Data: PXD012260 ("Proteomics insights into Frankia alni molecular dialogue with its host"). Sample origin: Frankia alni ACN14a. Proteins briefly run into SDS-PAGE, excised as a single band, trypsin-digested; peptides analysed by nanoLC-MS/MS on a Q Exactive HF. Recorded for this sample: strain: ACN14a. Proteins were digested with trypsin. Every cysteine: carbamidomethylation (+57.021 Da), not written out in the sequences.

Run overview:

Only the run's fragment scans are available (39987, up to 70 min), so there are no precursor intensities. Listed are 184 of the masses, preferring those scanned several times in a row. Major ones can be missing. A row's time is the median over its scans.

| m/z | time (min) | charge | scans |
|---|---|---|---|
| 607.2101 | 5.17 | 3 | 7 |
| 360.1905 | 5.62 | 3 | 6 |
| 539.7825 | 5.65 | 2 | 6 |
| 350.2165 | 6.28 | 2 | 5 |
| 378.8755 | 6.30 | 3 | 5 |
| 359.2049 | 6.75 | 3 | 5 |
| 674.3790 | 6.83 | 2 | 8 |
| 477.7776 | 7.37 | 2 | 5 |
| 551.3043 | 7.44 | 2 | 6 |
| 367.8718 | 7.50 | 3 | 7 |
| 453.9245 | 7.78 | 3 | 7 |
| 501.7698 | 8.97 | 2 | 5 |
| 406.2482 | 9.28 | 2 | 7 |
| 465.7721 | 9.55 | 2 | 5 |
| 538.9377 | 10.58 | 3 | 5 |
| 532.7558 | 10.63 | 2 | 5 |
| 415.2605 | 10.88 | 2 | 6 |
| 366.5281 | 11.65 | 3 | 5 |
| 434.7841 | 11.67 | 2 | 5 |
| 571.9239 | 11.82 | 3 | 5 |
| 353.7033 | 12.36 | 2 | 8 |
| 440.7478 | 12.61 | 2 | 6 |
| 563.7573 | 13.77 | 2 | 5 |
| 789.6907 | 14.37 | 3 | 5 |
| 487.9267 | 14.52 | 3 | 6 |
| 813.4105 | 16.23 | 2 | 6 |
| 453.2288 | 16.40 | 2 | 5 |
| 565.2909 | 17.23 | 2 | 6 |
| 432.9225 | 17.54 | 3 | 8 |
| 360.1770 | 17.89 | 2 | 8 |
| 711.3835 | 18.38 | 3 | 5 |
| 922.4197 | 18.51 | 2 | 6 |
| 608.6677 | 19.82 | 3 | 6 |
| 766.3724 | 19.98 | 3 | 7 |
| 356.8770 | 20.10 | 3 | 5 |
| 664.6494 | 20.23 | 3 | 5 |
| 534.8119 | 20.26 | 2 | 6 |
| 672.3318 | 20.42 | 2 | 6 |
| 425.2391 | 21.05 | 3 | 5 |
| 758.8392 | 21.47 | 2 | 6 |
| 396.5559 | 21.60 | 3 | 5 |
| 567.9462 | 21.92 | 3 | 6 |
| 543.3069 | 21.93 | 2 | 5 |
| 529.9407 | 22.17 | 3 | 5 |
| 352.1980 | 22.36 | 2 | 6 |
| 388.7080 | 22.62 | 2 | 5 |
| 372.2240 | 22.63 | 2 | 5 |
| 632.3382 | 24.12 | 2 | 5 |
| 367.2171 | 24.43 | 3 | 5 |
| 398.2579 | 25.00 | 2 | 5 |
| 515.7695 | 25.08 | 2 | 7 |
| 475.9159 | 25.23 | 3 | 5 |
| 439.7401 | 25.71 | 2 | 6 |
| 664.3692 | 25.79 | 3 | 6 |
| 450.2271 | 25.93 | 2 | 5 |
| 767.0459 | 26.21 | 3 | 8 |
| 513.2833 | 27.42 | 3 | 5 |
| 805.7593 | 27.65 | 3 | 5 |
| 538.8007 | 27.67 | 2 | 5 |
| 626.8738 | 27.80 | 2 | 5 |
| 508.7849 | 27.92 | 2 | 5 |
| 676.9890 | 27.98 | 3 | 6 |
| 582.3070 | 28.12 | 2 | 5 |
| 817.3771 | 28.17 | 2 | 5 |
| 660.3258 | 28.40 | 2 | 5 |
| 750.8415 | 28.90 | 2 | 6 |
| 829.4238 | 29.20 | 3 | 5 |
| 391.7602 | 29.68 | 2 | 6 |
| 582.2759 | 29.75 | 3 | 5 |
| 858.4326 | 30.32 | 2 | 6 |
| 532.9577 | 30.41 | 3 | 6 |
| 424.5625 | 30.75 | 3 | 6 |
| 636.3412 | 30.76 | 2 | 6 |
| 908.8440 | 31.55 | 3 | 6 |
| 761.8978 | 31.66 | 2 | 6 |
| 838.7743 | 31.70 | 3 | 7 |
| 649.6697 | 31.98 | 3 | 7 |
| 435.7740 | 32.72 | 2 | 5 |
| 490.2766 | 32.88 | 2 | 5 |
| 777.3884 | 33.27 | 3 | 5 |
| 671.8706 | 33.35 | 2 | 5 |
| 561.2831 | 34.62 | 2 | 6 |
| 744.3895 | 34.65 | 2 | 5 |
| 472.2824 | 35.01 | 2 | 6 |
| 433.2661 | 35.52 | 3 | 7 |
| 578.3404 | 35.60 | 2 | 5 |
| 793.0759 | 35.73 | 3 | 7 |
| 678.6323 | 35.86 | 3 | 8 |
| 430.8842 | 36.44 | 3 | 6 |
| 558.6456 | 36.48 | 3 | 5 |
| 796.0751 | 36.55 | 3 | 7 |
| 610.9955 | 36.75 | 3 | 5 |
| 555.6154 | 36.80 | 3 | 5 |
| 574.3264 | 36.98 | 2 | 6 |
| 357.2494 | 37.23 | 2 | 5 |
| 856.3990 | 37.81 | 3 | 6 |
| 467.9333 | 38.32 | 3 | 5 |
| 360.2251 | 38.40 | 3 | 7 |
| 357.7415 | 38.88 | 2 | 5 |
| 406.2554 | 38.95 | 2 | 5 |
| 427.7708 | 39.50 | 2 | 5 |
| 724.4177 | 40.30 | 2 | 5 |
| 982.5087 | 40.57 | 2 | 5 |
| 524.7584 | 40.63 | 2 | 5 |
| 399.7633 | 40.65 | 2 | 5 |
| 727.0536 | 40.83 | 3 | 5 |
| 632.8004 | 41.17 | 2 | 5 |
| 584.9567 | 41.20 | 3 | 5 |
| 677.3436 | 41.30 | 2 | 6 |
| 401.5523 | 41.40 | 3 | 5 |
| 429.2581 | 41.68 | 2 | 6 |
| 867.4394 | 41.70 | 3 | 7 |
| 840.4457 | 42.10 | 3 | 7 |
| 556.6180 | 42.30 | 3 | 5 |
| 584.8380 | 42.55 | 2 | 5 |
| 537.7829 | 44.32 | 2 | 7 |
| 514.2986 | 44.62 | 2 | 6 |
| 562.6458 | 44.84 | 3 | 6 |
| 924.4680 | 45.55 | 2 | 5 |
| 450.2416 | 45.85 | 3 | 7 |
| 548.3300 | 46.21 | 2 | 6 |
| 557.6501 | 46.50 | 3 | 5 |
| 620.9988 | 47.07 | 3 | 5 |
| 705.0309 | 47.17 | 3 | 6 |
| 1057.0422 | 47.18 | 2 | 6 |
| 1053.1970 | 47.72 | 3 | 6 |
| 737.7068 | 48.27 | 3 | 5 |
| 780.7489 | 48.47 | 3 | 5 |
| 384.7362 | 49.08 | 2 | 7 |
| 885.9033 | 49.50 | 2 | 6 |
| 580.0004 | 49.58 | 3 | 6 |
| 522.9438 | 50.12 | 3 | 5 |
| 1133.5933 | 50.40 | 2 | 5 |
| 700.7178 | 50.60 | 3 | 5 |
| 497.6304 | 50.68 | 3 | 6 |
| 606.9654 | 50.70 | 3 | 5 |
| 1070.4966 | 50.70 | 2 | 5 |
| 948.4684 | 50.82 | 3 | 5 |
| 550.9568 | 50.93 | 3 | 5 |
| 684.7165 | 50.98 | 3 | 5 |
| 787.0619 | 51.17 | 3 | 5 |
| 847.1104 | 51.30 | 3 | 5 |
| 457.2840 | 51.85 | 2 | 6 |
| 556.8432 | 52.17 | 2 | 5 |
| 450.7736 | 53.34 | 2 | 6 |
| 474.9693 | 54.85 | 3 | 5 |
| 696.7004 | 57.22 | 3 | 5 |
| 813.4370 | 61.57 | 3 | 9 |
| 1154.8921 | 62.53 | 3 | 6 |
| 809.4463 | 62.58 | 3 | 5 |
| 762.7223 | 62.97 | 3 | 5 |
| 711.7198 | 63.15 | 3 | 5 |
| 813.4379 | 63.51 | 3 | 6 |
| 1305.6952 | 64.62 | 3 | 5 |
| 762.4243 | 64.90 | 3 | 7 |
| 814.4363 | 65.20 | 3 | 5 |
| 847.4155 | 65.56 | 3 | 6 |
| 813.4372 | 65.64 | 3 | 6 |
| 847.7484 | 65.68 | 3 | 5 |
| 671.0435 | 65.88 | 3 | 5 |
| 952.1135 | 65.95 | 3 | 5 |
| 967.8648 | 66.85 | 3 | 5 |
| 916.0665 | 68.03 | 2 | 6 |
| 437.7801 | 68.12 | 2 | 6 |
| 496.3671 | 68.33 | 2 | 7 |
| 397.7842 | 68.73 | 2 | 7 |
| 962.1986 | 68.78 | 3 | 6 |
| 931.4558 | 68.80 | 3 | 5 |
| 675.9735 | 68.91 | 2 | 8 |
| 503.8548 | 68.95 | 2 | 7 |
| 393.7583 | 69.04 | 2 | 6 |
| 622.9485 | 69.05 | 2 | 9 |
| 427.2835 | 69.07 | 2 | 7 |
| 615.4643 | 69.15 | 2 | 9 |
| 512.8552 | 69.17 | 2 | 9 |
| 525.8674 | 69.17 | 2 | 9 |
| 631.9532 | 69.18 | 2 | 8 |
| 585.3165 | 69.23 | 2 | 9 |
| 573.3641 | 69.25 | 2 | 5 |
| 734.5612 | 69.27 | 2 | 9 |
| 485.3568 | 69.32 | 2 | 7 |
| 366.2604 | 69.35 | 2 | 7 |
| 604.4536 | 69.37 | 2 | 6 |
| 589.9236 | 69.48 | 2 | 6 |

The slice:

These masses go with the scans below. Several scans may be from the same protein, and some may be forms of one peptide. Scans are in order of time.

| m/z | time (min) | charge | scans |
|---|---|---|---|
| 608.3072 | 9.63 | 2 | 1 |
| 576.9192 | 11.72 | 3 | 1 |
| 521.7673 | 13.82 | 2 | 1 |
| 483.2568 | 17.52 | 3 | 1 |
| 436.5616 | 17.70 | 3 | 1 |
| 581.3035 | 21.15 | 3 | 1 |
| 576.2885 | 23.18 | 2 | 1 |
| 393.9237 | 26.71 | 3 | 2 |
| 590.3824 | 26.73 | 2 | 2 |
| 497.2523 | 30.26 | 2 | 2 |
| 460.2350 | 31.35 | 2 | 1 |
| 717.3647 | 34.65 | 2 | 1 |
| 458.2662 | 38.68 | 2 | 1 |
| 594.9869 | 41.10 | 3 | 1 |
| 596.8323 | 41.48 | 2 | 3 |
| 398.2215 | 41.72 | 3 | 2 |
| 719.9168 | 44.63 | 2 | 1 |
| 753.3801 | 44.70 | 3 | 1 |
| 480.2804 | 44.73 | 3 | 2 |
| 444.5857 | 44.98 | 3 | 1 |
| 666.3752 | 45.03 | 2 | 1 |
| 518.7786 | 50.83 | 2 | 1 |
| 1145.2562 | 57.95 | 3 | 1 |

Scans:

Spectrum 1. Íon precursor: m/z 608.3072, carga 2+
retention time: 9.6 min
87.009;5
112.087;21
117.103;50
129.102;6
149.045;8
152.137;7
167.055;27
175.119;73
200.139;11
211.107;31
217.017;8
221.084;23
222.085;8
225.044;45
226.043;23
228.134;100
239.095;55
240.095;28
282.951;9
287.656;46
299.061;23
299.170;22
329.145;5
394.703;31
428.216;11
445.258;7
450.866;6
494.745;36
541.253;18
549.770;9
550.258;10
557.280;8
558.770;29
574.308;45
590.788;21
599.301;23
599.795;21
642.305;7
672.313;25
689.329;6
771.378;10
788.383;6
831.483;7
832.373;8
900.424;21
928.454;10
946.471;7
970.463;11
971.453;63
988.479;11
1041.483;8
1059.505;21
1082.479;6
Candidates, best first: {"VQAEVDENRR": "99%"}
Source protein: Alanine--tRNA ligase (alaS, Q0RF65)
Interpreted peaks: 112.087 is imm R-NH3 | 175.119 is y1 | 200.139 is a2 | 211.107 is b2-NH3 | 228.134 is b2 | 299.170 is b3 | 329.145 is internal-QAE | 394.703 is y6++ | 428.216 is b4 | 445.258 is y3 | 494.745 is y8++ | 549.770 is y9-H2O++ | 550.258 is y9-NH3++ | 557.280 is y4-NH3 | 558.770 is y9++ | 574.308 is y4 | 599.301 is p-H2O++ | 599.795 is p-NH3++ | 642.305 is b6 | 672.313 is y5-NH3 | 689.329 is y5 | 771.378 is y6-NH3 | 900.424 is y7-NH3 | 970.463 is y8-H2O | 971.453 is y8-NH3 | 988.479 is y8 | 1041.483 is b9

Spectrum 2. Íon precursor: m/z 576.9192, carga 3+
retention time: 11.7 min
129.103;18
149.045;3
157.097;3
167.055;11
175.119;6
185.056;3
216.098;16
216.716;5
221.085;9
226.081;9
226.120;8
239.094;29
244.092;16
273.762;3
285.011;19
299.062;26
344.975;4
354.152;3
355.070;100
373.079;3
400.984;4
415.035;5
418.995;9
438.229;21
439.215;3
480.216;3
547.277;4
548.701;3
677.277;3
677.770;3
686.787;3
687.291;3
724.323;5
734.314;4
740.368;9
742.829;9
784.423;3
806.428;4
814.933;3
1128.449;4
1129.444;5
Candidates, best first: no peptide assigned

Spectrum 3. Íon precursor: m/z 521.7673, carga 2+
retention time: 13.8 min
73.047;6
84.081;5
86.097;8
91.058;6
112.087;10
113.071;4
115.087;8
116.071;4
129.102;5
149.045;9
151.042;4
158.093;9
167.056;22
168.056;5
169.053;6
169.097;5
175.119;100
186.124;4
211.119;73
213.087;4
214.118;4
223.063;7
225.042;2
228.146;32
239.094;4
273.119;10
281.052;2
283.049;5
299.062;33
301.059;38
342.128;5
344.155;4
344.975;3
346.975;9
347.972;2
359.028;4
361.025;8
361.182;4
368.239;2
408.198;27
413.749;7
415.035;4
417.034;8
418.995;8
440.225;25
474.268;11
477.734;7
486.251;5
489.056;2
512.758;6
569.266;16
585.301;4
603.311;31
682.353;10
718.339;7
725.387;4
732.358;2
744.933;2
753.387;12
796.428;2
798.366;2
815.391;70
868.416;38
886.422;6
Candidates, best first: {"ARPDELADR": "99%"}
Source protein: Alanine--tRNA ligase (alaS, Q0RF65)
Interpreted peaks: 86.097 is imm L/I | 112.087 is imm R-NH3 | 158.093 is y1-NH3 | 175.119 is y1 | 211.119 is b2-NH3 | 213.087 is internal-PD | 228.146 is b2 | 273.119 is y2-NH3 | 342.128 is internal-PDE | 344.155 is y3-NH3 | 361.182 is y3 | 408.198 is y7++ | 440.225 is b4 | 474.268 is y4 | 477.734 is y8-NH3++ | 486.251 is y8++ | 512.758 is p-H2O++ | 569.266 is b5 | 585.301 is y5-H2O | 603.311 is y5 | 682.353 is b6 | 718.339 is y6 | 753.387 is b7 | 798.366 is y7-NH3 | 815.391 is y7 | 868.416 is b8

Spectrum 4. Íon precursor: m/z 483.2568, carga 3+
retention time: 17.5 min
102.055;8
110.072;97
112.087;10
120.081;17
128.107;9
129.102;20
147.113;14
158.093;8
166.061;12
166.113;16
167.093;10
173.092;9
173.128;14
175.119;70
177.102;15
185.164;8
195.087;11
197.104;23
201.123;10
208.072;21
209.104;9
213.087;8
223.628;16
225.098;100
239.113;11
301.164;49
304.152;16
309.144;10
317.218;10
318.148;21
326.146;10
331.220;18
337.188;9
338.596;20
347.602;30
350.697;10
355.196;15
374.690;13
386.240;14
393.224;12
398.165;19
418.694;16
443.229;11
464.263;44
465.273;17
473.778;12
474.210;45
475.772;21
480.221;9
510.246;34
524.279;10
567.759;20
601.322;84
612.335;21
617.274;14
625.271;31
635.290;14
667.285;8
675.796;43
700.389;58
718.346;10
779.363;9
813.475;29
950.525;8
Candidates, best first: {"SHTATHLVHAAFR": "99%"}
Source protein: Alanine--tRNA ligase (alaS, Q0RF65)
Interpreted peaks: 110.072 is imm H | 112.087 is imm R-NH3 | 120.081 is imm F | 158.093 is y1-NH3 | 173.092 is internal-TA | 175.119 is y1 | 197.104 is a2 | 209.104 is internal-HA | 225.098 is b2 | 239.113 is internal-HT | 301.164 is y5++ | 309.144 is b6-H2O++ | 318.148 is b6++ | 326.146 is b3 | 350.697 is y6++ | 374.690 is b7++ | 393.224 is y3 | 464.263 is y4 | 475.772 is y8++ | 480.221 is b5-H2O | 601.322 is y5 | 612.335 is y11++ | 617.274 is b6-H2O | 635.290 is b6 | 700.389 is y6 | 813.475 is y7 | 950.525 is y8

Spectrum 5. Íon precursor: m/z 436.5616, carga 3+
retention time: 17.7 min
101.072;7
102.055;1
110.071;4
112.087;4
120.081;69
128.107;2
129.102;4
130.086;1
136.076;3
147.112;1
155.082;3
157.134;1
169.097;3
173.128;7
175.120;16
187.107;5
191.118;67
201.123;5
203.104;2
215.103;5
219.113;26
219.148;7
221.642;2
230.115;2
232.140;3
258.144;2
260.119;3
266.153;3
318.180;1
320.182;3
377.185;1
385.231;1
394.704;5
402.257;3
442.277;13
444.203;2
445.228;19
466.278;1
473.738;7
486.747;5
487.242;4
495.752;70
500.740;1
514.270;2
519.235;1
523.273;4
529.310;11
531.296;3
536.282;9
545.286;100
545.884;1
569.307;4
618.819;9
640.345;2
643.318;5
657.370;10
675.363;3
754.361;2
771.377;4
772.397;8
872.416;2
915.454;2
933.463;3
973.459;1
Candidates, best first: {"AFVTTQEEARR": "99%"}
Source protein: Alanine--tRNA ligase (alaS, Q0RF65)
Interpreted peaks: 101.072 is imm Q | 102.055 is imm E | 112.087 is imm R-NH3 | 120.081 is imm F | 173.128 is internal-VT-CO | 175.120 is y1 | 191.118 is a2 | 201.123 is internal-VT | 203.104 is internal-TT | 219.113 is b2 | 230.115 is internal-TQ | 266.153 is y4++ | 318.180 is b3 | 385.231 is y3-NH3 | 394.704 is y6++ | 402.257 is y3 | 445.228 is y7++ | 486.747 is y8-H2O++ | 487.242 is y8-NH3++ | 495.752 is y8++ | 514.270 is y4-NH3 | 531.296 is y4 | 536.282 is y9-H2O++ | 545.286 is y9++ | 618.819 is y10++ | 643.318 is y5-NH3 | 771.377 is y6-NH3 | 872.416 is y7-NH3

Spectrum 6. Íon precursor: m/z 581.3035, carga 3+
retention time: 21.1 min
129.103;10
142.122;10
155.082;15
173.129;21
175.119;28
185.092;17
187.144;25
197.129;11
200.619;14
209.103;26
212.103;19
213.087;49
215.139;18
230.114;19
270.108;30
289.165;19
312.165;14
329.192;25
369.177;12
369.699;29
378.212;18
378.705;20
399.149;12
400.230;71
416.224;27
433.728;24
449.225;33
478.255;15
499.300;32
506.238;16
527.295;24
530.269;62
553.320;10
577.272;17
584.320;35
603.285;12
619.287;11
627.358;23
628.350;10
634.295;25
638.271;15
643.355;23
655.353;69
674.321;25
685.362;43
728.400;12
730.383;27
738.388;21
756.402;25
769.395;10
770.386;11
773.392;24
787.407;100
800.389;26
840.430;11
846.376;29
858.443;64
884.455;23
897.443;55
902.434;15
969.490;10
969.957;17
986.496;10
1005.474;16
Candidates, best first: {"RALGEGATQAGSLNSPGR": "99%"}
Source protein: Alanine--tRNA ligase (alaS, Q0RF65)
Interpreted peaks: 155.082 is internal-PG | 175.119 is y1 | 185.092 is internal-SP | 212.103 is internal-TQ-H2O | 230.114 is internal-TQ | 312.165 is y3-NH3 | 329.192 is y3 | 369.699 is b8-H2O++ | 378.705 is b8++ | 416.224 is y4 | 433.728 is b9-H2O++ | 478.255 is b10++ | 527.295 is b5 | 530.269 is y5 | 584.320 is b6 | 627.358 is a7 | 643.355 is y6 | 655.353 is b7 | 730.383 is y7 | 738.388 is b8-H2O | 756.402 is b8 | 769.395 is y8-H2O | 770.386 is y8-NH3 | 787.407 is y8 | 840.430 is y9-H2O | 858.443 is y9 | 884.455 is b9 | 969.490 is y10-NH3 | 986.496 is y10
Another precursor seems to contribute: HAPAEAGPDPDGEVPAGR (3+), giving 209.103 is b2 | 400.230 is y4 | 499.300 is y5 | 506.238 is b5 | 577.272 is b6 | 634.295 is b7 | 685.362 is y7 | 800.389 is y8 | 846.376 is b9 | 897.443 is y9

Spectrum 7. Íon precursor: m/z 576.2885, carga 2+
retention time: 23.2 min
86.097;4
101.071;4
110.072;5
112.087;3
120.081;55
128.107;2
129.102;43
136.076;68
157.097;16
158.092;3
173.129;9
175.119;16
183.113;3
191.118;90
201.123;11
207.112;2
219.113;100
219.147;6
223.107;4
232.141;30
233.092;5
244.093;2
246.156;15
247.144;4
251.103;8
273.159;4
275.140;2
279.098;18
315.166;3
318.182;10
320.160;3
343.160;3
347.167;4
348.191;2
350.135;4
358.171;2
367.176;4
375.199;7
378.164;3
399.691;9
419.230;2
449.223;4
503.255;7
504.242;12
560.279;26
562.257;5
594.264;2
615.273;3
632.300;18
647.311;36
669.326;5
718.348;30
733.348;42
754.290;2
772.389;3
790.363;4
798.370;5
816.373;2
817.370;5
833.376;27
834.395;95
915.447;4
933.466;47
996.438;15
Compared with scan 5, this peptide measures about 156.10 Da lighter. Recurring here: scan 5's b2, b3 and y1. Shifted by that mass, divided by the ion's charge: that scan's y3 to 246.156 (y2 here), y4 to 375.199 (y3 here), y7++ to 367.176 (y6++ here).
Candidates, best first: {"AFVTTQEEAR": "99%"}
Source protein: Alanine--tRNA ligase (alaS, Q0RF65)
Interpreted peaks: 101.071 is imm Q | 112.087 is imm R-NH3 | 120.081 is imm F | 158.092 is y1-NH3 | 173.129 is internal-VT-CO | 175.119 is y1 | 183.113 is internal-VT-H2O | 191.118 is a2 | 201.123 is internal-VT | 219.113 is b2 | 219.147 is internal-FV-CO | 246.156 is y2 | 247.144 is internal-FV | 318.182 is b3 | 348.191 is internal-FVT | 358.171 is y3-NH3 | 367.176 is y6++ | 375.199 is y3 | 419.230 is b4 | 504.242 is y4 | 615.273 is y5-NH3 | 632.300 is y5 | 733.348 is y6 | 817.370 is y7-NH3 | 834.395 is y7 | 915.447 is y8-H2O | 933.466 is y8
Another precursor seems to contribute: GVYDASGGVDGR (2+), giving 157.097 is b2 | 232.141 is y2 | 320.160 is b3 | 347.167 is y3 | 503.255 is y5 | 560.279 is y6 | 647.311 is y7 | 718.348 is y8 | 833.376 is y9 | 996.438 is y10

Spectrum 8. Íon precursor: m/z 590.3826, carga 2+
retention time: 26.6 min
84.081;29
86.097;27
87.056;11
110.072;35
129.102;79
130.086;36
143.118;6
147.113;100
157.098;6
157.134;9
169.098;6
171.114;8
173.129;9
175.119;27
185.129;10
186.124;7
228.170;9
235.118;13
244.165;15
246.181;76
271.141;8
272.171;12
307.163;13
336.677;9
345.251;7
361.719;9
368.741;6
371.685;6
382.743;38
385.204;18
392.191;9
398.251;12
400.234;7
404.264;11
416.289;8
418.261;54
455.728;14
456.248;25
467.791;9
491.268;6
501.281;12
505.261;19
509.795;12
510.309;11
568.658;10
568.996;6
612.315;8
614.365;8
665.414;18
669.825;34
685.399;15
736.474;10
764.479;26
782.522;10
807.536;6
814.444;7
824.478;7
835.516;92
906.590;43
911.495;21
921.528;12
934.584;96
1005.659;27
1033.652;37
Candidates, best first: {"LAGRPAVVAVVK": "99%"}
Source protein: Alanine--tRNA ligase (alaS, Q0RF65)
Interpreted peaks: 84.081 is imm K-NH3 | 86.097 is imm L/I | 129.102 is y1-H2O | 130.086 is y1-NH3 | 143.118 is internal-AV-CO | 147.113 is y1 | 157.134 is a2 | 169.098 is internal-PA | 171.114 is internal-AV | 185.129 is b2 | 228.170 is y2-H2O | 246.181 is y2 | 345.251 is y3 | 382.743 is b8++ | 398.251 is b4 | 416.289 is y4 | 418.261 is b9++ | 467.791 is b10++ | 665.414 is b7 | 764.479 is b8 | 835.516 is b9 | 906.590 is a10 | 934.584 is b10 | 1005.659 is a11 | 1033.652 is b11
Another precursor seems to contribute: VGNPEALTGPAR (2+), giving 157.098 is b2 | 175.119 is y1 | 271.141 is b3 | 501.281 is y5 | 614.365 is y6 | 685.399 is y7 | 814.444 is y8 | 911.495 is y9

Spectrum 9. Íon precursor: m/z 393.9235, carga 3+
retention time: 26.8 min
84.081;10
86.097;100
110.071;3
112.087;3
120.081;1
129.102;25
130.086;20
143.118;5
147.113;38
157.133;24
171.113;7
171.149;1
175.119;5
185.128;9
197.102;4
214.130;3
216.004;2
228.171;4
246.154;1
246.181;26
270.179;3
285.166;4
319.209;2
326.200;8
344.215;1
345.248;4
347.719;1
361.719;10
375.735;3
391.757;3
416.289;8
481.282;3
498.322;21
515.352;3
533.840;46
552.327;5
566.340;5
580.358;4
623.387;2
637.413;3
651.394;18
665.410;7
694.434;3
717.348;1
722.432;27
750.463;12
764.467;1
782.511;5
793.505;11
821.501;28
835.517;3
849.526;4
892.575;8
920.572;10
Same neutral mass as scan 8, in a different charge state and at about the same time. Shared peaks include that scan's b2, b7, b9, y1, y2, y3 and y4.
Candidates, best first: {"LAGRPAVVAVVK": "99%"}
Source protein: Alanine--tRNA ligase (alaS, Q0RF65)
Interpreted peaks: 84.081 is imm K-NH3 | 86.097 is imm L/I | 112.087 is imm R-NH3 | 129.102 is y1-H2O | 130.086 is y1-NH3 | 143.118 is internal-AV-CO | 147.113 is y1 | 157.133 is a2 | 171.113 is internal-AV | 185.128 is b2 | 214.130 is internal-GR | 228.171 is y2-H2O | 246.181 is y2 | 270.179 is internal-AVV | 285.166 is internal-AGR | 345.248 is y3 | 391.757 is y8++ | 416.289 is y4 | 498.322 is y10++ | 515.352 is y5 | 533.840 is y11++ | 566.340 is b6 | 637.413 is a7 | 665.410 is b7 | 782.511 is y8 | 835.517 is b9

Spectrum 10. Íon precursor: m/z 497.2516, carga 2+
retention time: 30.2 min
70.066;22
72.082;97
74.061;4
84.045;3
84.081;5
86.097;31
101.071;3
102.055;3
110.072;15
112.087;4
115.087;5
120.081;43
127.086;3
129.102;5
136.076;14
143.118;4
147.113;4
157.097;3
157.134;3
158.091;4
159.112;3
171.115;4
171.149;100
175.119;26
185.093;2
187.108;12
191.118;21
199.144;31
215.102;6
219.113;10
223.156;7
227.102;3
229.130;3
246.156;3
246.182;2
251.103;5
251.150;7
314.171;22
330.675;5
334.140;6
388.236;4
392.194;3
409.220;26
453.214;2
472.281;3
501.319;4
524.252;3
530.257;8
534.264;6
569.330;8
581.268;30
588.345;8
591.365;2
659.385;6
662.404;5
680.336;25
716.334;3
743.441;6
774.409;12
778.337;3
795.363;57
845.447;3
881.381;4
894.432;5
Candidates, best first: {"VVDVGDYAR": "99%"}
Source protein: Alanine--tRNA ligase (alaS, Q0RF65)
Interpreted peaks: 72.082 is imm V | 112.087 is imm R-NH3 | 129.102 is internal-VG-CO | 136.076 is imm Y | 157.097 is internal-VG | 158.091 is y1-NH3 | 171.149 is a2 | 175.119 is y1 | 187.108 is internal-VD-CO | 199.144 is b2 | 215.102 is internal-VD | 229.130 is y2-NH3 | 246.156 is y2 | 314.171 is b3 | 392.194 is y3-NH3 | 409.220 is y3 | 524.252 is y4 | 581.268 is y5 | 680.336 is y6 | 778.337 is y7-NH3 | 795.363 is y7 | 894.432 is y8

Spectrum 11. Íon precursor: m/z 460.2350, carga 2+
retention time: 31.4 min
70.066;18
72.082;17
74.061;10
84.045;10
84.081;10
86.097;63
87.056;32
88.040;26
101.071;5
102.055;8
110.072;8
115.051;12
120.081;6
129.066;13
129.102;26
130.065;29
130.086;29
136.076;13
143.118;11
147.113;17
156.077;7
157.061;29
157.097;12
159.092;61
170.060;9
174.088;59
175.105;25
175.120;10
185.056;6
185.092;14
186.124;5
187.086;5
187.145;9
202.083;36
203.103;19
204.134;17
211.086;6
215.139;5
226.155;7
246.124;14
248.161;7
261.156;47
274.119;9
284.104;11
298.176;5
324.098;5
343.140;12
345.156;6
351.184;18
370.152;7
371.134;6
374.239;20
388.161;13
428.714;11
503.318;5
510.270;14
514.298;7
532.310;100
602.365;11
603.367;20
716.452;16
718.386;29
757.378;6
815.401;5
Candidates, best first: {"NSWASLGGK": "99%"}
Source protein: Alanine--tRNA ligase (alaS, Q0RF65)
Interpreted peaks: 84.081 is imm K-NH3 | 86.097 is imm L/I | 87.056 is a1 | 115.051 is internal-GG | 129.102 is y1-H2O | 130.086 is y1-NH3 | 147.113 is y1 | 159.092 is imm W | 174.088 is a2 | 185.056 is b2-NH3 | 186.124 is y2-H2O | 202.083 is b2 | 204.134 is y2 | 246.124 is internal-SW-CO | 261.156 is y3 | 274.119 is internal-SW | 345.156 is internal-SWA | 351.184 is y7-NH3++ | 370.152 is b3-H2O | 371.134 is b3-NH3 | 374.239 is y4 | 388.161 is b3 | 514.298 is y6-H2O | 532.310 is y6 | 718.386 is y7

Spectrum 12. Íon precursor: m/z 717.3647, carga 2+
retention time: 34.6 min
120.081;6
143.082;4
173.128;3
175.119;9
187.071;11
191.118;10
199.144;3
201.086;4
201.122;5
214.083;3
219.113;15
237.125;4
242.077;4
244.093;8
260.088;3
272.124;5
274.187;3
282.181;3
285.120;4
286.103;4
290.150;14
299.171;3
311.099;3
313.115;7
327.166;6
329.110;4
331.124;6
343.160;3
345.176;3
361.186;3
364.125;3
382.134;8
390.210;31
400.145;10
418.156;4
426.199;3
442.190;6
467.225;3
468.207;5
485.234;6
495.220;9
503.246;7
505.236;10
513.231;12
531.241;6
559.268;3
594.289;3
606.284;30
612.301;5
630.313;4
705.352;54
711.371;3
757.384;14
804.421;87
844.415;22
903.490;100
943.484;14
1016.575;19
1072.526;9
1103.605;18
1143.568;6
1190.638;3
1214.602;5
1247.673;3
Candidates, best first: {"ADGSSIVVVTDSGAR": "99%"}
Source protein: Alanine--tRNA ligase (alaS, Q0RF65)
Interpreted peaks: 173.128 is internal-SI-CO | 175.119 is y1 | 187.071 is b2 | 199.144 is internal-VV | 201.122 is internal-SI | 242.077 is internal-DGS-H2O | 244.093 is b3 | 260.088 is internal-DGS | 313.115 is b4-H2O | 331.124 is b4 | 345.176 is internal-GSSI | 390.210 is y4 | 400.145 is b5-H2O | 418.156 is b5 | 503.246 is a6 | 505.236 is y5 | 513.231 is b6-H2O | 531.241 is b6 | 606.284 is y6 | 612.301 is b7-H2O | 630.313 is b7 | 705.352 is y7 | 711.371 is b8-H2O | 804.421 is y8 | 903.490 is y9 | 1016.575 is y10 | 1103.605 is y11 | 1190.638 is y12
Another precursor seems to contribute: AFAAEVSPQEEVR (2+), giving 219.113 is b2 | 274.187 is y2 | 290.150 is b3 | 361.186 is b4 | 757.384 is y6 | 844.415 is y7 | 943.484 is y8 | 1072.526 is y9 | 1143.568 is y10 | 1214.602 is y11

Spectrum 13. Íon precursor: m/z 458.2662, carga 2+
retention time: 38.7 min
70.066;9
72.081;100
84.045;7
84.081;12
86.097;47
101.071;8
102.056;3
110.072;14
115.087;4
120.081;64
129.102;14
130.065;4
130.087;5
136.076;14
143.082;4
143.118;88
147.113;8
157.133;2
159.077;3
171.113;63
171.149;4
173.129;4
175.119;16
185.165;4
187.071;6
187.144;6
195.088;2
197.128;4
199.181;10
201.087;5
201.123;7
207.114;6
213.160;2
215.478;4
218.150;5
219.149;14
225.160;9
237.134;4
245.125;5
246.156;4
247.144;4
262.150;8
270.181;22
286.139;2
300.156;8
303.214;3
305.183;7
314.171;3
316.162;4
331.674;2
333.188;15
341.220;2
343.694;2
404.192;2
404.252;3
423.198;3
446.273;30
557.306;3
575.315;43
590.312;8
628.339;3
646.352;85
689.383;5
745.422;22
Candidates, best first: {"GLVAELASR": "99%"}
Source protein: Alanine--tRNA ligase (alaS, Q0RF65)
Interpreted peaks: 72.081 is imm V | 84.045 is imm E-H2O | 86.097 is imm L/I | 102.056 is imm E | 143.118 is a2 | 159.077 is internal-AS | 171.113 is b2 | 175.119 is y1 | 185.165 is internal-LV-CO | 201.087 is internal-AE | 213.160 is internal-LV | 245.125 is y2-NH3 | 262.150 is y2 | 270.181 is b3 | 300.156 is internal-VAE | 314.171 is internal-AEL | 316.162 is y3-NH3 | 333.188 is y3 | 341.220 is b4 | 446.273 is y4 | 557.306 is y5-H2O | 575.315 is y5 | 628.339 is y6-H2O | 646.352 is y6 | 745.422 is y7

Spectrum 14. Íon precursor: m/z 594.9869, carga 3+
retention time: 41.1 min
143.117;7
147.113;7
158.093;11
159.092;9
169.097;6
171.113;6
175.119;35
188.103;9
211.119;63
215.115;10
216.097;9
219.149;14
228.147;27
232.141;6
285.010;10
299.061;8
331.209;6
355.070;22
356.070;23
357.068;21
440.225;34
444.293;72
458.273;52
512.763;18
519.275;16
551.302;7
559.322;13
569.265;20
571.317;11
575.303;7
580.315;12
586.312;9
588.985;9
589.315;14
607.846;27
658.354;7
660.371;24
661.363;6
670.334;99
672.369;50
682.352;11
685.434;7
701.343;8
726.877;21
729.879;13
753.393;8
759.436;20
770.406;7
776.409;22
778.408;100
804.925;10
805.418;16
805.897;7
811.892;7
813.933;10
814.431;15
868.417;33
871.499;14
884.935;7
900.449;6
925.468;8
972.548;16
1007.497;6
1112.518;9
Compared with scan 3, this peptide measures about 740.42 Da heavier. The peaks in common include scan 3's b2, b4, b5, b6, b7, b8 and y1. Shifted by that mass, divided by the ion's charge: that scan's y7++ to 778.408 (y14++ here).
Candidates, best first: {"ARPDELADRVTDIVGR": "99%"}
Source protein: Alanine--tRNA ligase (alaS, Q0RF65)
Interpreted peaks: 158.093 is y1-NH3 | 175.119 is y1 | 211.119 is b2-NH3 | 215.115 is y2-NH3 | 228.147 is b2 | 232.141 is y2 | 331.209 is y3 | 440.225 is b4 | 444.293 is y4 | 458.273 is y8++ | 512.763 is b9++ | 519.275 is y14+++ | 551.302 is y10++ | 559.322 is y5 | 569.265 is b5 | 588.985 is p-H2O+++ | 589.315 is p-NH3+++ | 607.846 is y11++ | 660.371 is y6 | 670.334 is b12++ | 672.369 is y12++ | 682.352 is b6 | 726.877 is b13++ | 729.879 is y13++ | 753.393 is b7 | 759.436 is y7 | 776.409 is b14++ | 778.408 is y14++ | 804.925 is b15++ | 868.417 is b8 | 1007.497 is b9-NH3

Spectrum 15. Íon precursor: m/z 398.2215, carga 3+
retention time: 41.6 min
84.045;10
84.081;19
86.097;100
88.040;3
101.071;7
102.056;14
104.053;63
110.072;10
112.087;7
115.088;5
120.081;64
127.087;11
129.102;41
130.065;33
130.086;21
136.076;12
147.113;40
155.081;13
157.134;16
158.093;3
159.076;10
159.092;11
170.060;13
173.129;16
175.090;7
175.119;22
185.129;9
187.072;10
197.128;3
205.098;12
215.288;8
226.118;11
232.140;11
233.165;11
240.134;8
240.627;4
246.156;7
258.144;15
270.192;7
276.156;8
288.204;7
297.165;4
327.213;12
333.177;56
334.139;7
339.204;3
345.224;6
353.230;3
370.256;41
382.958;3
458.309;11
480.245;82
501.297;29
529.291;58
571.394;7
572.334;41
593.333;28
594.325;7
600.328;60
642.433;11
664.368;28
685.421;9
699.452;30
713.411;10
Candidates, best first: {"RLGAMALFGEK": "99%"}
Source protein: Alanine--tRNA ligase (alaS, Q0RF65)
Interpreted peaks: 84.045 is imm E-H2O | 84.081 is imm K-NH3 | 86.097 is imm L/I | 102.056 is imm E | 104.053 is imm M | 112.087 is imm R-NH3 | 120.081 is imm F | 127.087 is b2-NH3++ | 129.102 is y1-H2O | 130.086 is y1-NH3 | 147.113 is y1 | 157.134 is internal-AL-CO | 159.076 is internal-GE-CO | 185.129 is internal-AL | 187.072 is internal-GE | 205.098 is internal-FG | 240.627 is y4++ | 258.144 is y2-H2O | 270.192 is b2 | 276.156 is y2 | 297.165 is y5++ | 327.213 is b3 | 333.177 is y3 | 334.139 is internal-FGE | 480.245 is y4 | 501.297 is a5 | 529.291 is b5 | 572.334 is a6 | 593.333 is y5 | 600.328 is b6 | 664.368 is y6 | 685.421 is a7 | 713.411 is b7

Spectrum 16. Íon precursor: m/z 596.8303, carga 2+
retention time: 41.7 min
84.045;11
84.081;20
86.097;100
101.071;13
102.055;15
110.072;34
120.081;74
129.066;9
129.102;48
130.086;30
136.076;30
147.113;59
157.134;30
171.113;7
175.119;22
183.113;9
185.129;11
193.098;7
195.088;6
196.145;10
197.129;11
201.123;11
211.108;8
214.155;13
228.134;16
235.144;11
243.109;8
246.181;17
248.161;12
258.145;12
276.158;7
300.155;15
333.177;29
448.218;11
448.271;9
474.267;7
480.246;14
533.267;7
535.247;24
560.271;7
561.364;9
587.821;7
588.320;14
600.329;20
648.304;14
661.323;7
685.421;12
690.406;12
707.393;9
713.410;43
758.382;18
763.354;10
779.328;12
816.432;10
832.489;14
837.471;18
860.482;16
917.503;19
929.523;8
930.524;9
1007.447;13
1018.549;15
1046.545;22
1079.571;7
The same neutral mass as scan 15, at another charge and at about the same time. Shared peaks include scan 15's b6, b7, y1, y2, y3 and y4.
Candidates, best first: {"RLGAMALFGEK": "98%"}
Source protein: Alanine--tRNA ligase (alaS, Q0RF65)
Interpreted peaks: 84.045 is imm E-H2O | 84.081 is imm K-NH3 | 86.097 is imm L/I | 101.071 is internal-GA-CO | 102.055 is imm E | 120.081 is imm F | 129.066 is internal-GA | 129.102 is y1-H2O | 130.086 is y1-NH3 | 147.113 is y1 | 157.134 is internal-AL-CO | 171.113 is internal-LG | 185.129 is internal-AL | 258.145 is y2-H2O | 276.158 is y2 | 333.177 is y3 | 480.246 is y4 | 587.821 is p-H2O++ | 588.320 is p-NH3++ | 600.329 is b6 | 685.421 is a7 | 713.410 is b7 | 832.489 is a8 | 860.482 is b8 | 917.503 is b9 | 1018.549 is a10 | 1046.545 is b10
Another precursor seems to contribute: INQFELTVTK (2+), giving 228.134 is b2 | 248.161 is y2 | 561.364 is y5 | 690.406 is y6 | 837.471 is y7 | 1079.571 is y9

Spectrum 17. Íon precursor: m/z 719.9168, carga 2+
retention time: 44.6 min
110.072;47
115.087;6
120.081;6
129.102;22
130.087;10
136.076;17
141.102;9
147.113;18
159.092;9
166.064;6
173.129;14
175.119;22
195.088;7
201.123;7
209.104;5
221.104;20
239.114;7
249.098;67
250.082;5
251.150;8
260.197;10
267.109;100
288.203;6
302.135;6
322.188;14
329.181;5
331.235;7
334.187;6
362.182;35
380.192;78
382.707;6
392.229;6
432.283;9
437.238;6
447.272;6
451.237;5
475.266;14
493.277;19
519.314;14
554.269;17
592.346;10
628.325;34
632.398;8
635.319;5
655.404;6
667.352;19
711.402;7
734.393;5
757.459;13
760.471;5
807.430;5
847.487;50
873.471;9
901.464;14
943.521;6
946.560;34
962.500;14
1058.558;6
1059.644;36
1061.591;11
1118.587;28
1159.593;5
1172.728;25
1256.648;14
Candidates, best first: {"EHLLVSQLSTALK": "99%"}
Source protein: Alanine--tRNA ligase (alaS, Q0RF65)
Interpreted peaks: 110.072 is imm H | 129.102 is y1-H2O | 130.087 is y1-NH3 | 147.113 is y1 | 173.129 is internal-LS-CO | 201.123 is internal-LS | 239.114 is a2 | 249.098 is b2-H2O | 251.150 is internal-HL | 260.197 is y2 | 267.109 is b2 | 329.181 is internal-SQL | 331.235 is y3 | 362.182 is b3-H2O | 380.192 is b3 | 432.283 is y4 | 475.266 is b4-H2O | 493.277 is b4 | 519.314 is y5 | 592.346 is b5 | 632.398 is y6 | 711.402 is p-NH3++ | 807.430 is b7 | 847.487 is y8 | 946.560 is y9 | 1059.644 is y10 | 1172.728 is y11
Another precursor seems to contribute: GARPGDLPHPTDADGLAELVR (3+), giving 175.119 is y1 | 554.269 is b6 | 667.352 is b7 | 757.459 is y7 | 901.464 is b9 | 943.521 is y9 | 1159.593 is y11 | 1256.648 is y12

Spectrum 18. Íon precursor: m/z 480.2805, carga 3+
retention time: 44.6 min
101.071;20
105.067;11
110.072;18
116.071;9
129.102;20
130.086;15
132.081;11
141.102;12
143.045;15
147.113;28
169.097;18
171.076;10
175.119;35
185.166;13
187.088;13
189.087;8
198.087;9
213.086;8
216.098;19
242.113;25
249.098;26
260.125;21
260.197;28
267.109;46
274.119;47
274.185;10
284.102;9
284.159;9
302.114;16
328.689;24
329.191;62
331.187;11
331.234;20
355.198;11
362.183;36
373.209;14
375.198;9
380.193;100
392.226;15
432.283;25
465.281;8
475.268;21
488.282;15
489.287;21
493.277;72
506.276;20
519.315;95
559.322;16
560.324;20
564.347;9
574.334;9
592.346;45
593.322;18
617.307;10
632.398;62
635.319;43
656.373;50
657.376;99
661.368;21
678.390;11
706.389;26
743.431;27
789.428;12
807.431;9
Same neutral mass as scan 17, in a different charge state and at about the same time. Recurring here: scan 17's b5, b7, y1, y2, y3, y4, y5 and y6.
Candidates, best first: {"EHLLVSQLSTALK": "99%"}
Source protein: Alanine--tRNA ligase (alaS, Q0RF65)
Interpreted peaks: 101.071 is imm Q | 110.072 is imm H | 129.102 is y1-H2O | 130.086 is y1-NH3 | 147.113 is y1 | 171.076 is internal-ST-H2O | 189.087 is internal-ST | 198.087 is internal-SQ-H2O | 216.098 is internal-SQ | 242.113 is internal-STA-H2O | 249.098 is b2-H2O | 260.125 is internal-STA | 260.197 is y2 | 267.109 is b2 | 331.187 is b6-H2O++ | 331.234 is y3 | 362.183 is b3-H2O | 373.209 is internal-LSTA | 380.193 is b3 | 432.283 is y4 | 465.281 is a4 | 475.268 is b4-H2O | 493.277 is b4 | 519.315 is y5 | 564.347 is a5 | 574.334 is b5-H2O | 592.346 is b5 | 632.398 is y6 | 661.368 is b6-H2O | 743.431 is y7-NH3 | 789.428 is b7-H2O | 807.431 is b7
Another precursor seems to contribute: DWPALAER (2+), giving 175.119 is y1 | 302.114 is b2 | 375.198 is y3 | 488.282 is y4 | 559.322 is y5 | 656.373 is y6

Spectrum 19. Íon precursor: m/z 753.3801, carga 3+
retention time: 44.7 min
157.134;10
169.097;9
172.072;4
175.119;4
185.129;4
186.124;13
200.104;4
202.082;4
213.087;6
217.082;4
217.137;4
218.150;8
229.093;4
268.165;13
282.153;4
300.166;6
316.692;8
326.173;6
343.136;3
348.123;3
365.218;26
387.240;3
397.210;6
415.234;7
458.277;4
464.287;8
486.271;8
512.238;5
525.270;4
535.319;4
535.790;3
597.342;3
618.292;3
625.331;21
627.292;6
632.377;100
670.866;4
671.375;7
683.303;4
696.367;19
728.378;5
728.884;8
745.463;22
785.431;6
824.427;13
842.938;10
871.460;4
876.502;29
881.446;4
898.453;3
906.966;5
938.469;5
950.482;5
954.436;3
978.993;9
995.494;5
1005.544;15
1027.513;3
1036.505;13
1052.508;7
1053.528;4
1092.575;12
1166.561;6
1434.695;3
Candidates, best first: {"GGGKPDIAQGGGGNSEMIPAVFAK": "99%"}
Source protein: Alanine--tRNA ligase (alaS, Q0RF65)
Interpreted peaks: 157.134 is internal-IA-CO | 169.097 is internal-PA | 172.072 is b3 | 185.129 is internal-IA | 186.124 is internal-GK | 200.104 is internal-AQ | 202.082 is internal-NS | 213.087 is internal-PD | 217.082 is internal-SE | 218.150 is y2 | 229.093 is internal-GGN | 268.165 is y5++ | 282.153 is b4-H2O | 300.166 is b4 | 316.692 is y6++ | 326.173 is internal-PDI | 348.123 is internal-SEM | 365.218 is y3 | 397.210 is internal-PDIA | 415.234 is internal-PAVF | 464.287 is y4 | 486.271 is internal-PAVFA | 525.270 is internal-PDIAQ | 535.319 is y5 | 618.292 is b15-H2O++ | 625.331 is b7 | 627.292 is b15++ | 632.377 is y6 | 683.303 is b16-NH3++ | 696.367 is b8 | 745.463 is y7 | 824.427 is b9 | 876.502 is y8 | 881.446 is b10 | 938.469 is b11 | 995.494 is b12 | 1005.544 is y9 | 1052.508 is b13 | 1092.575 is y10 | 1166.561 is b14 | 1434.695 is y15

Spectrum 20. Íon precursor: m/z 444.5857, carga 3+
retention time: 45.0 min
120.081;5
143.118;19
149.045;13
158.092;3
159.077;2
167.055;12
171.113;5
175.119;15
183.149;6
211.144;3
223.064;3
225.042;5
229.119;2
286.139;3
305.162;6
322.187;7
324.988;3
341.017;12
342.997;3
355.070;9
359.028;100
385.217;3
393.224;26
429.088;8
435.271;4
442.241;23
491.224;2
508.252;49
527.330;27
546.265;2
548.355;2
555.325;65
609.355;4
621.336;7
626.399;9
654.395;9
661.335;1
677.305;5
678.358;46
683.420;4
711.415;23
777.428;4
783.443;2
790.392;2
Candidates, best first: {"RVEGLVGIDAFR": "99%"}
Source protein: Alanine--tRNA ligase (alaS, Q0RF65)
Interpreted peaks: 120.081 is b2-NH3++ | 143.118 is internal-GL-CO | 158.092 is y1-NH3 | 171.113 is internal-GL | 175.119 is y1 | 229.119 is internal-VE | 286.139 is internal-VEG | 305.162 is y2-NH3 | 322.187 is y2 | 385.217 is b3 | 393.224 is y3 | 442.241 is b4 | 491.224 is y4-NH3 | 508.252 is y4 | 527.330 is a5 | 555.325 is b5 | 621.336 is y5 | 626.399 is a6 | 654.395 is b6 | 661.335 is y6-NH3 | 678.358 is y6 | 683.420 is a7 | 711.415 is b7 | 777.428 is y7

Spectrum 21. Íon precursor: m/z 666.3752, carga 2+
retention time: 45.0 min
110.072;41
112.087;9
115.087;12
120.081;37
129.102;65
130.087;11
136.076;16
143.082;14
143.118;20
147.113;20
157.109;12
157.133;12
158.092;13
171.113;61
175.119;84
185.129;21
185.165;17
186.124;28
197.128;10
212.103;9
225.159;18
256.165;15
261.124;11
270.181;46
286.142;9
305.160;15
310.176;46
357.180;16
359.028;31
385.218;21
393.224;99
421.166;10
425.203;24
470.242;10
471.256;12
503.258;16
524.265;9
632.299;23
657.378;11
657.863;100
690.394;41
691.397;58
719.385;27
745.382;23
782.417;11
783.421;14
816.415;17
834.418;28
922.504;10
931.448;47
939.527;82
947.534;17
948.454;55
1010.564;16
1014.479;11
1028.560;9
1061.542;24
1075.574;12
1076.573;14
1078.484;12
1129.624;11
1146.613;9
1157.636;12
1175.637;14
The same neutral mass as scan 20, at another charge and at about the same time. Shared peaks include scan 20's b3, y1 and y3.
Candidates, best first: {"RVEGLVGIDAFR": "99%"}
Source protein: Alanine--tRNA ligase (alaS, Q0RF65)
Interpreted peaks: 112.087 is imm R-NH3 | 120.081 is imm F | 157.109 is y1-H2O | 158.092 is y1-NH3 | 175.119 is y1 | 270.181 is internal-GLV | 286.142 is internal-VEG | 305.160 is y2-NH3 | 357.180 is internal-GIDA | 385.218 is b3 | 393.224 is y3 | 657.863 is p-NH3++ | 922.504 is b9-NH3 | 939.527 is b9 | 947.534 is y9 | 1010.564 is b10 | 1076.573 is y10 | 1157.636 is b11 | 1175.637 is y11
Another precursor seems to contribute: AALM[Oxidation]DALEAAADR (2+), giving 143.082 is b2 | 256.165 is b3 | 503.258 is y5 | 632.299 is y6 | 745.382 is y7 | 931.448 is y9 | 1078.484 is y10

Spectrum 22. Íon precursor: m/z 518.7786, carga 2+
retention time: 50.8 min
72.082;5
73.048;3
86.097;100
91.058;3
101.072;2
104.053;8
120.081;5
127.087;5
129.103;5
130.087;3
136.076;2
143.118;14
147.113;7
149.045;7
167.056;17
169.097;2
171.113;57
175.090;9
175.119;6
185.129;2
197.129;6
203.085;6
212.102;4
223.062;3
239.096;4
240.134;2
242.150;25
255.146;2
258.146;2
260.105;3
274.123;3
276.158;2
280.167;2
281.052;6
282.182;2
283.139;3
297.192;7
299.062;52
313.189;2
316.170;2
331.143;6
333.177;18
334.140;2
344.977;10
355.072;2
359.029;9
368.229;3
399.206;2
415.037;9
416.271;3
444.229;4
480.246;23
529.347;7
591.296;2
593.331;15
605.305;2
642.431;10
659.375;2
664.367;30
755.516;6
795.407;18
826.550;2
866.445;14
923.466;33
Compared with scan 15, the neutral mass is about 156.10 Da lighter. Recurring here: scan 15's y1, y2, y3, y4, y5 and y6. Moved by the same mass: scan 15's b3 to 171.113 (b2 here), b6 to 444.229 (b5 here).
Candidates, best first: {"LGAMALFGEK": "99%"}
Source protein: Alanine--tRNA ligase (alaS, Q0RF65)
Interpreted peaks: 86.097 is imm L/I | 104.053 is imm M | 120.081 is imm F | 129.103 is y1-H2O | 130.087 is y1-NH3 | 143.118 is a2 | 147.113 is y1 | 171.113 is b2 | 175.090 is internal-AM-CO | 185.129 is internal-AL | 203.085 is internal-AM | 242.150 is b3 | 258.146 is y2-H2O | 260.105 is internal-GAM | 274.123 is internal-AMA | 276.158 is y2 | 316.170 is internal-MAL | 331.143 is internal-GAMA | 333.177 is y3 | 334.140 is internal-FGE | 444.229 is b5 | 480.246 is y4 | 593.331 is y5 | 664.367 is y6 | 795.407 is y7 | 866.445 is y8 | 923.466 is y9

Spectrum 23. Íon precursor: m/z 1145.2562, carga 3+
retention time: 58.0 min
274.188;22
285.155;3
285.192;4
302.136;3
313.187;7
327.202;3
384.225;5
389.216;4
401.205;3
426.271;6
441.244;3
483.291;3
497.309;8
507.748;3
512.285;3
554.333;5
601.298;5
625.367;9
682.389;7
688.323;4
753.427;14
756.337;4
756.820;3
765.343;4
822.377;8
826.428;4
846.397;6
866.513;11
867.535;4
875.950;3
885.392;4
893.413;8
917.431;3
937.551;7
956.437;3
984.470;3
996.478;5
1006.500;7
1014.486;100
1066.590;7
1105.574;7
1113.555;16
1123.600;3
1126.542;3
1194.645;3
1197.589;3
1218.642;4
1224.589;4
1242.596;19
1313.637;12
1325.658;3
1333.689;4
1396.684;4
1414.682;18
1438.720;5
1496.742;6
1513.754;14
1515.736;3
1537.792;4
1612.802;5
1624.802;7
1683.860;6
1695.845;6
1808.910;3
Candidates, best first: {"AAAVLAGAGALAEGAEDVGGVAVVTAEVPAGTSPDDVR": "99%"}
Source protein: Alanine--tRNA ligase (alaS, Q0RF65)
Interpreted peaks: 274.188 is y2 | 285.155 is internal-GGVA | 285.192 is a4 | 302.136 is internal-TAE | 313.187 is b4 | 327.202 is internal-GVAV | 389.216 is y3 | 401.205 is internal-VTAE | 426.271 is b5 | 497.309 is b6 | 507.748 is y10++ | 554.333 is b7 | 601.298 is y5 | 625.367 is b8 | 682.389 is b9 | 688.323 is y6 | 753.427 is b10 | 846.397 is y8 | 866.513 is b11 | 917.431 is y9 | 937.551 is b12 | 996.478 is y10-H2O | 1014.486 is y10 | 1066.590 is b13 | 1113.555 is y11 | 1123.600 is b14 | 1194.645 is b15 | 1224.589 is y12-H2O | 1242.596 is y12 | 1313.637 is y13 | 1396.684 is y14-H2O | 1414.682 is y14 | 1438.720 is b17 | 1513.754 is y15 | 1537.792 is b18 | 1612.802 is y16 | 1683.860 is y17

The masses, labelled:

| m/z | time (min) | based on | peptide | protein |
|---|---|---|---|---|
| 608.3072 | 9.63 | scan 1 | VQAEVDENRR | alaS |
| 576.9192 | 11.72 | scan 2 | unassigned | - |
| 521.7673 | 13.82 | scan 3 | ARPDELADR | alaS |
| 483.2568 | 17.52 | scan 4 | SHTATHLVHAAFR | alaS |
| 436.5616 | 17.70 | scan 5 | AFVTTQEEARR | alaS |
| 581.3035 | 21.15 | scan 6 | RALGEGATQAGSLNSPGR | alaS |
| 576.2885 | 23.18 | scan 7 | AFVTTQEEAR | alaS |
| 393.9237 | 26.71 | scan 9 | LAGRPAVVAVVK | alaS |
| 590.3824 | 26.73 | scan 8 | LAGRPAVVAVVK | alaS |
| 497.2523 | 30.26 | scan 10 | VVDVGDYAR | alaS |
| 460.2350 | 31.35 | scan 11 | NSWASLGGK | alaS |
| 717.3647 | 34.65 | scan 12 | ADGSSIVVVTDSGAR | alaS |
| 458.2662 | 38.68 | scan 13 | GLVAELASR | alaS |
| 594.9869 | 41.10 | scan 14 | ARPDELADRVTDIVGR | alaS |
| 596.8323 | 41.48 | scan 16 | RLGAMALFGEK | alaS |
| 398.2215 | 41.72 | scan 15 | RLGAMALFGEK | alaS |
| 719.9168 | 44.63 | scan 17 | EHLLVSQLSTALK | alaS |
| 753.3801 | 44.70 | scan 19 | GGGKPDIAQGGGGNSEMIPAVFAK | alaS |
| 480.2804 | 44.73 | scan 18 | EHLLVSQLSTALK | alaS |
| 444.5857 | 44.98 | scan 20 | RVEGLVGIDAFR | alaS |
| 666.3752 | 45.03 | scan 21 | RVEGLVGIDAFR | alaS |
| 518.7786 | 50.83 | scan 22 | LGAMALFGEK | alaS |
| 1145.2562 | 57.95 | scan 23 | AAAVLAGAGALAEGAEDVGGVAVVTAEVPAGTSPDDVR | alaS |

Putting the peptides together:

- Scans 1, 3, 4, 5, 6, 7, 8, 9, 10, 11, 12, 13, 14, 15, 16, 17, 18, 19, 20, 21, 22 and 23: 18 peptides of Alanine--tRNA ligase (alaS, Q0RF65). These scans cover residues 550-559, 565-595, 630-650, 657-665, 696-707, 712-740, 753-790, 800-826, 838-870 and 873-881 of its 881 residues.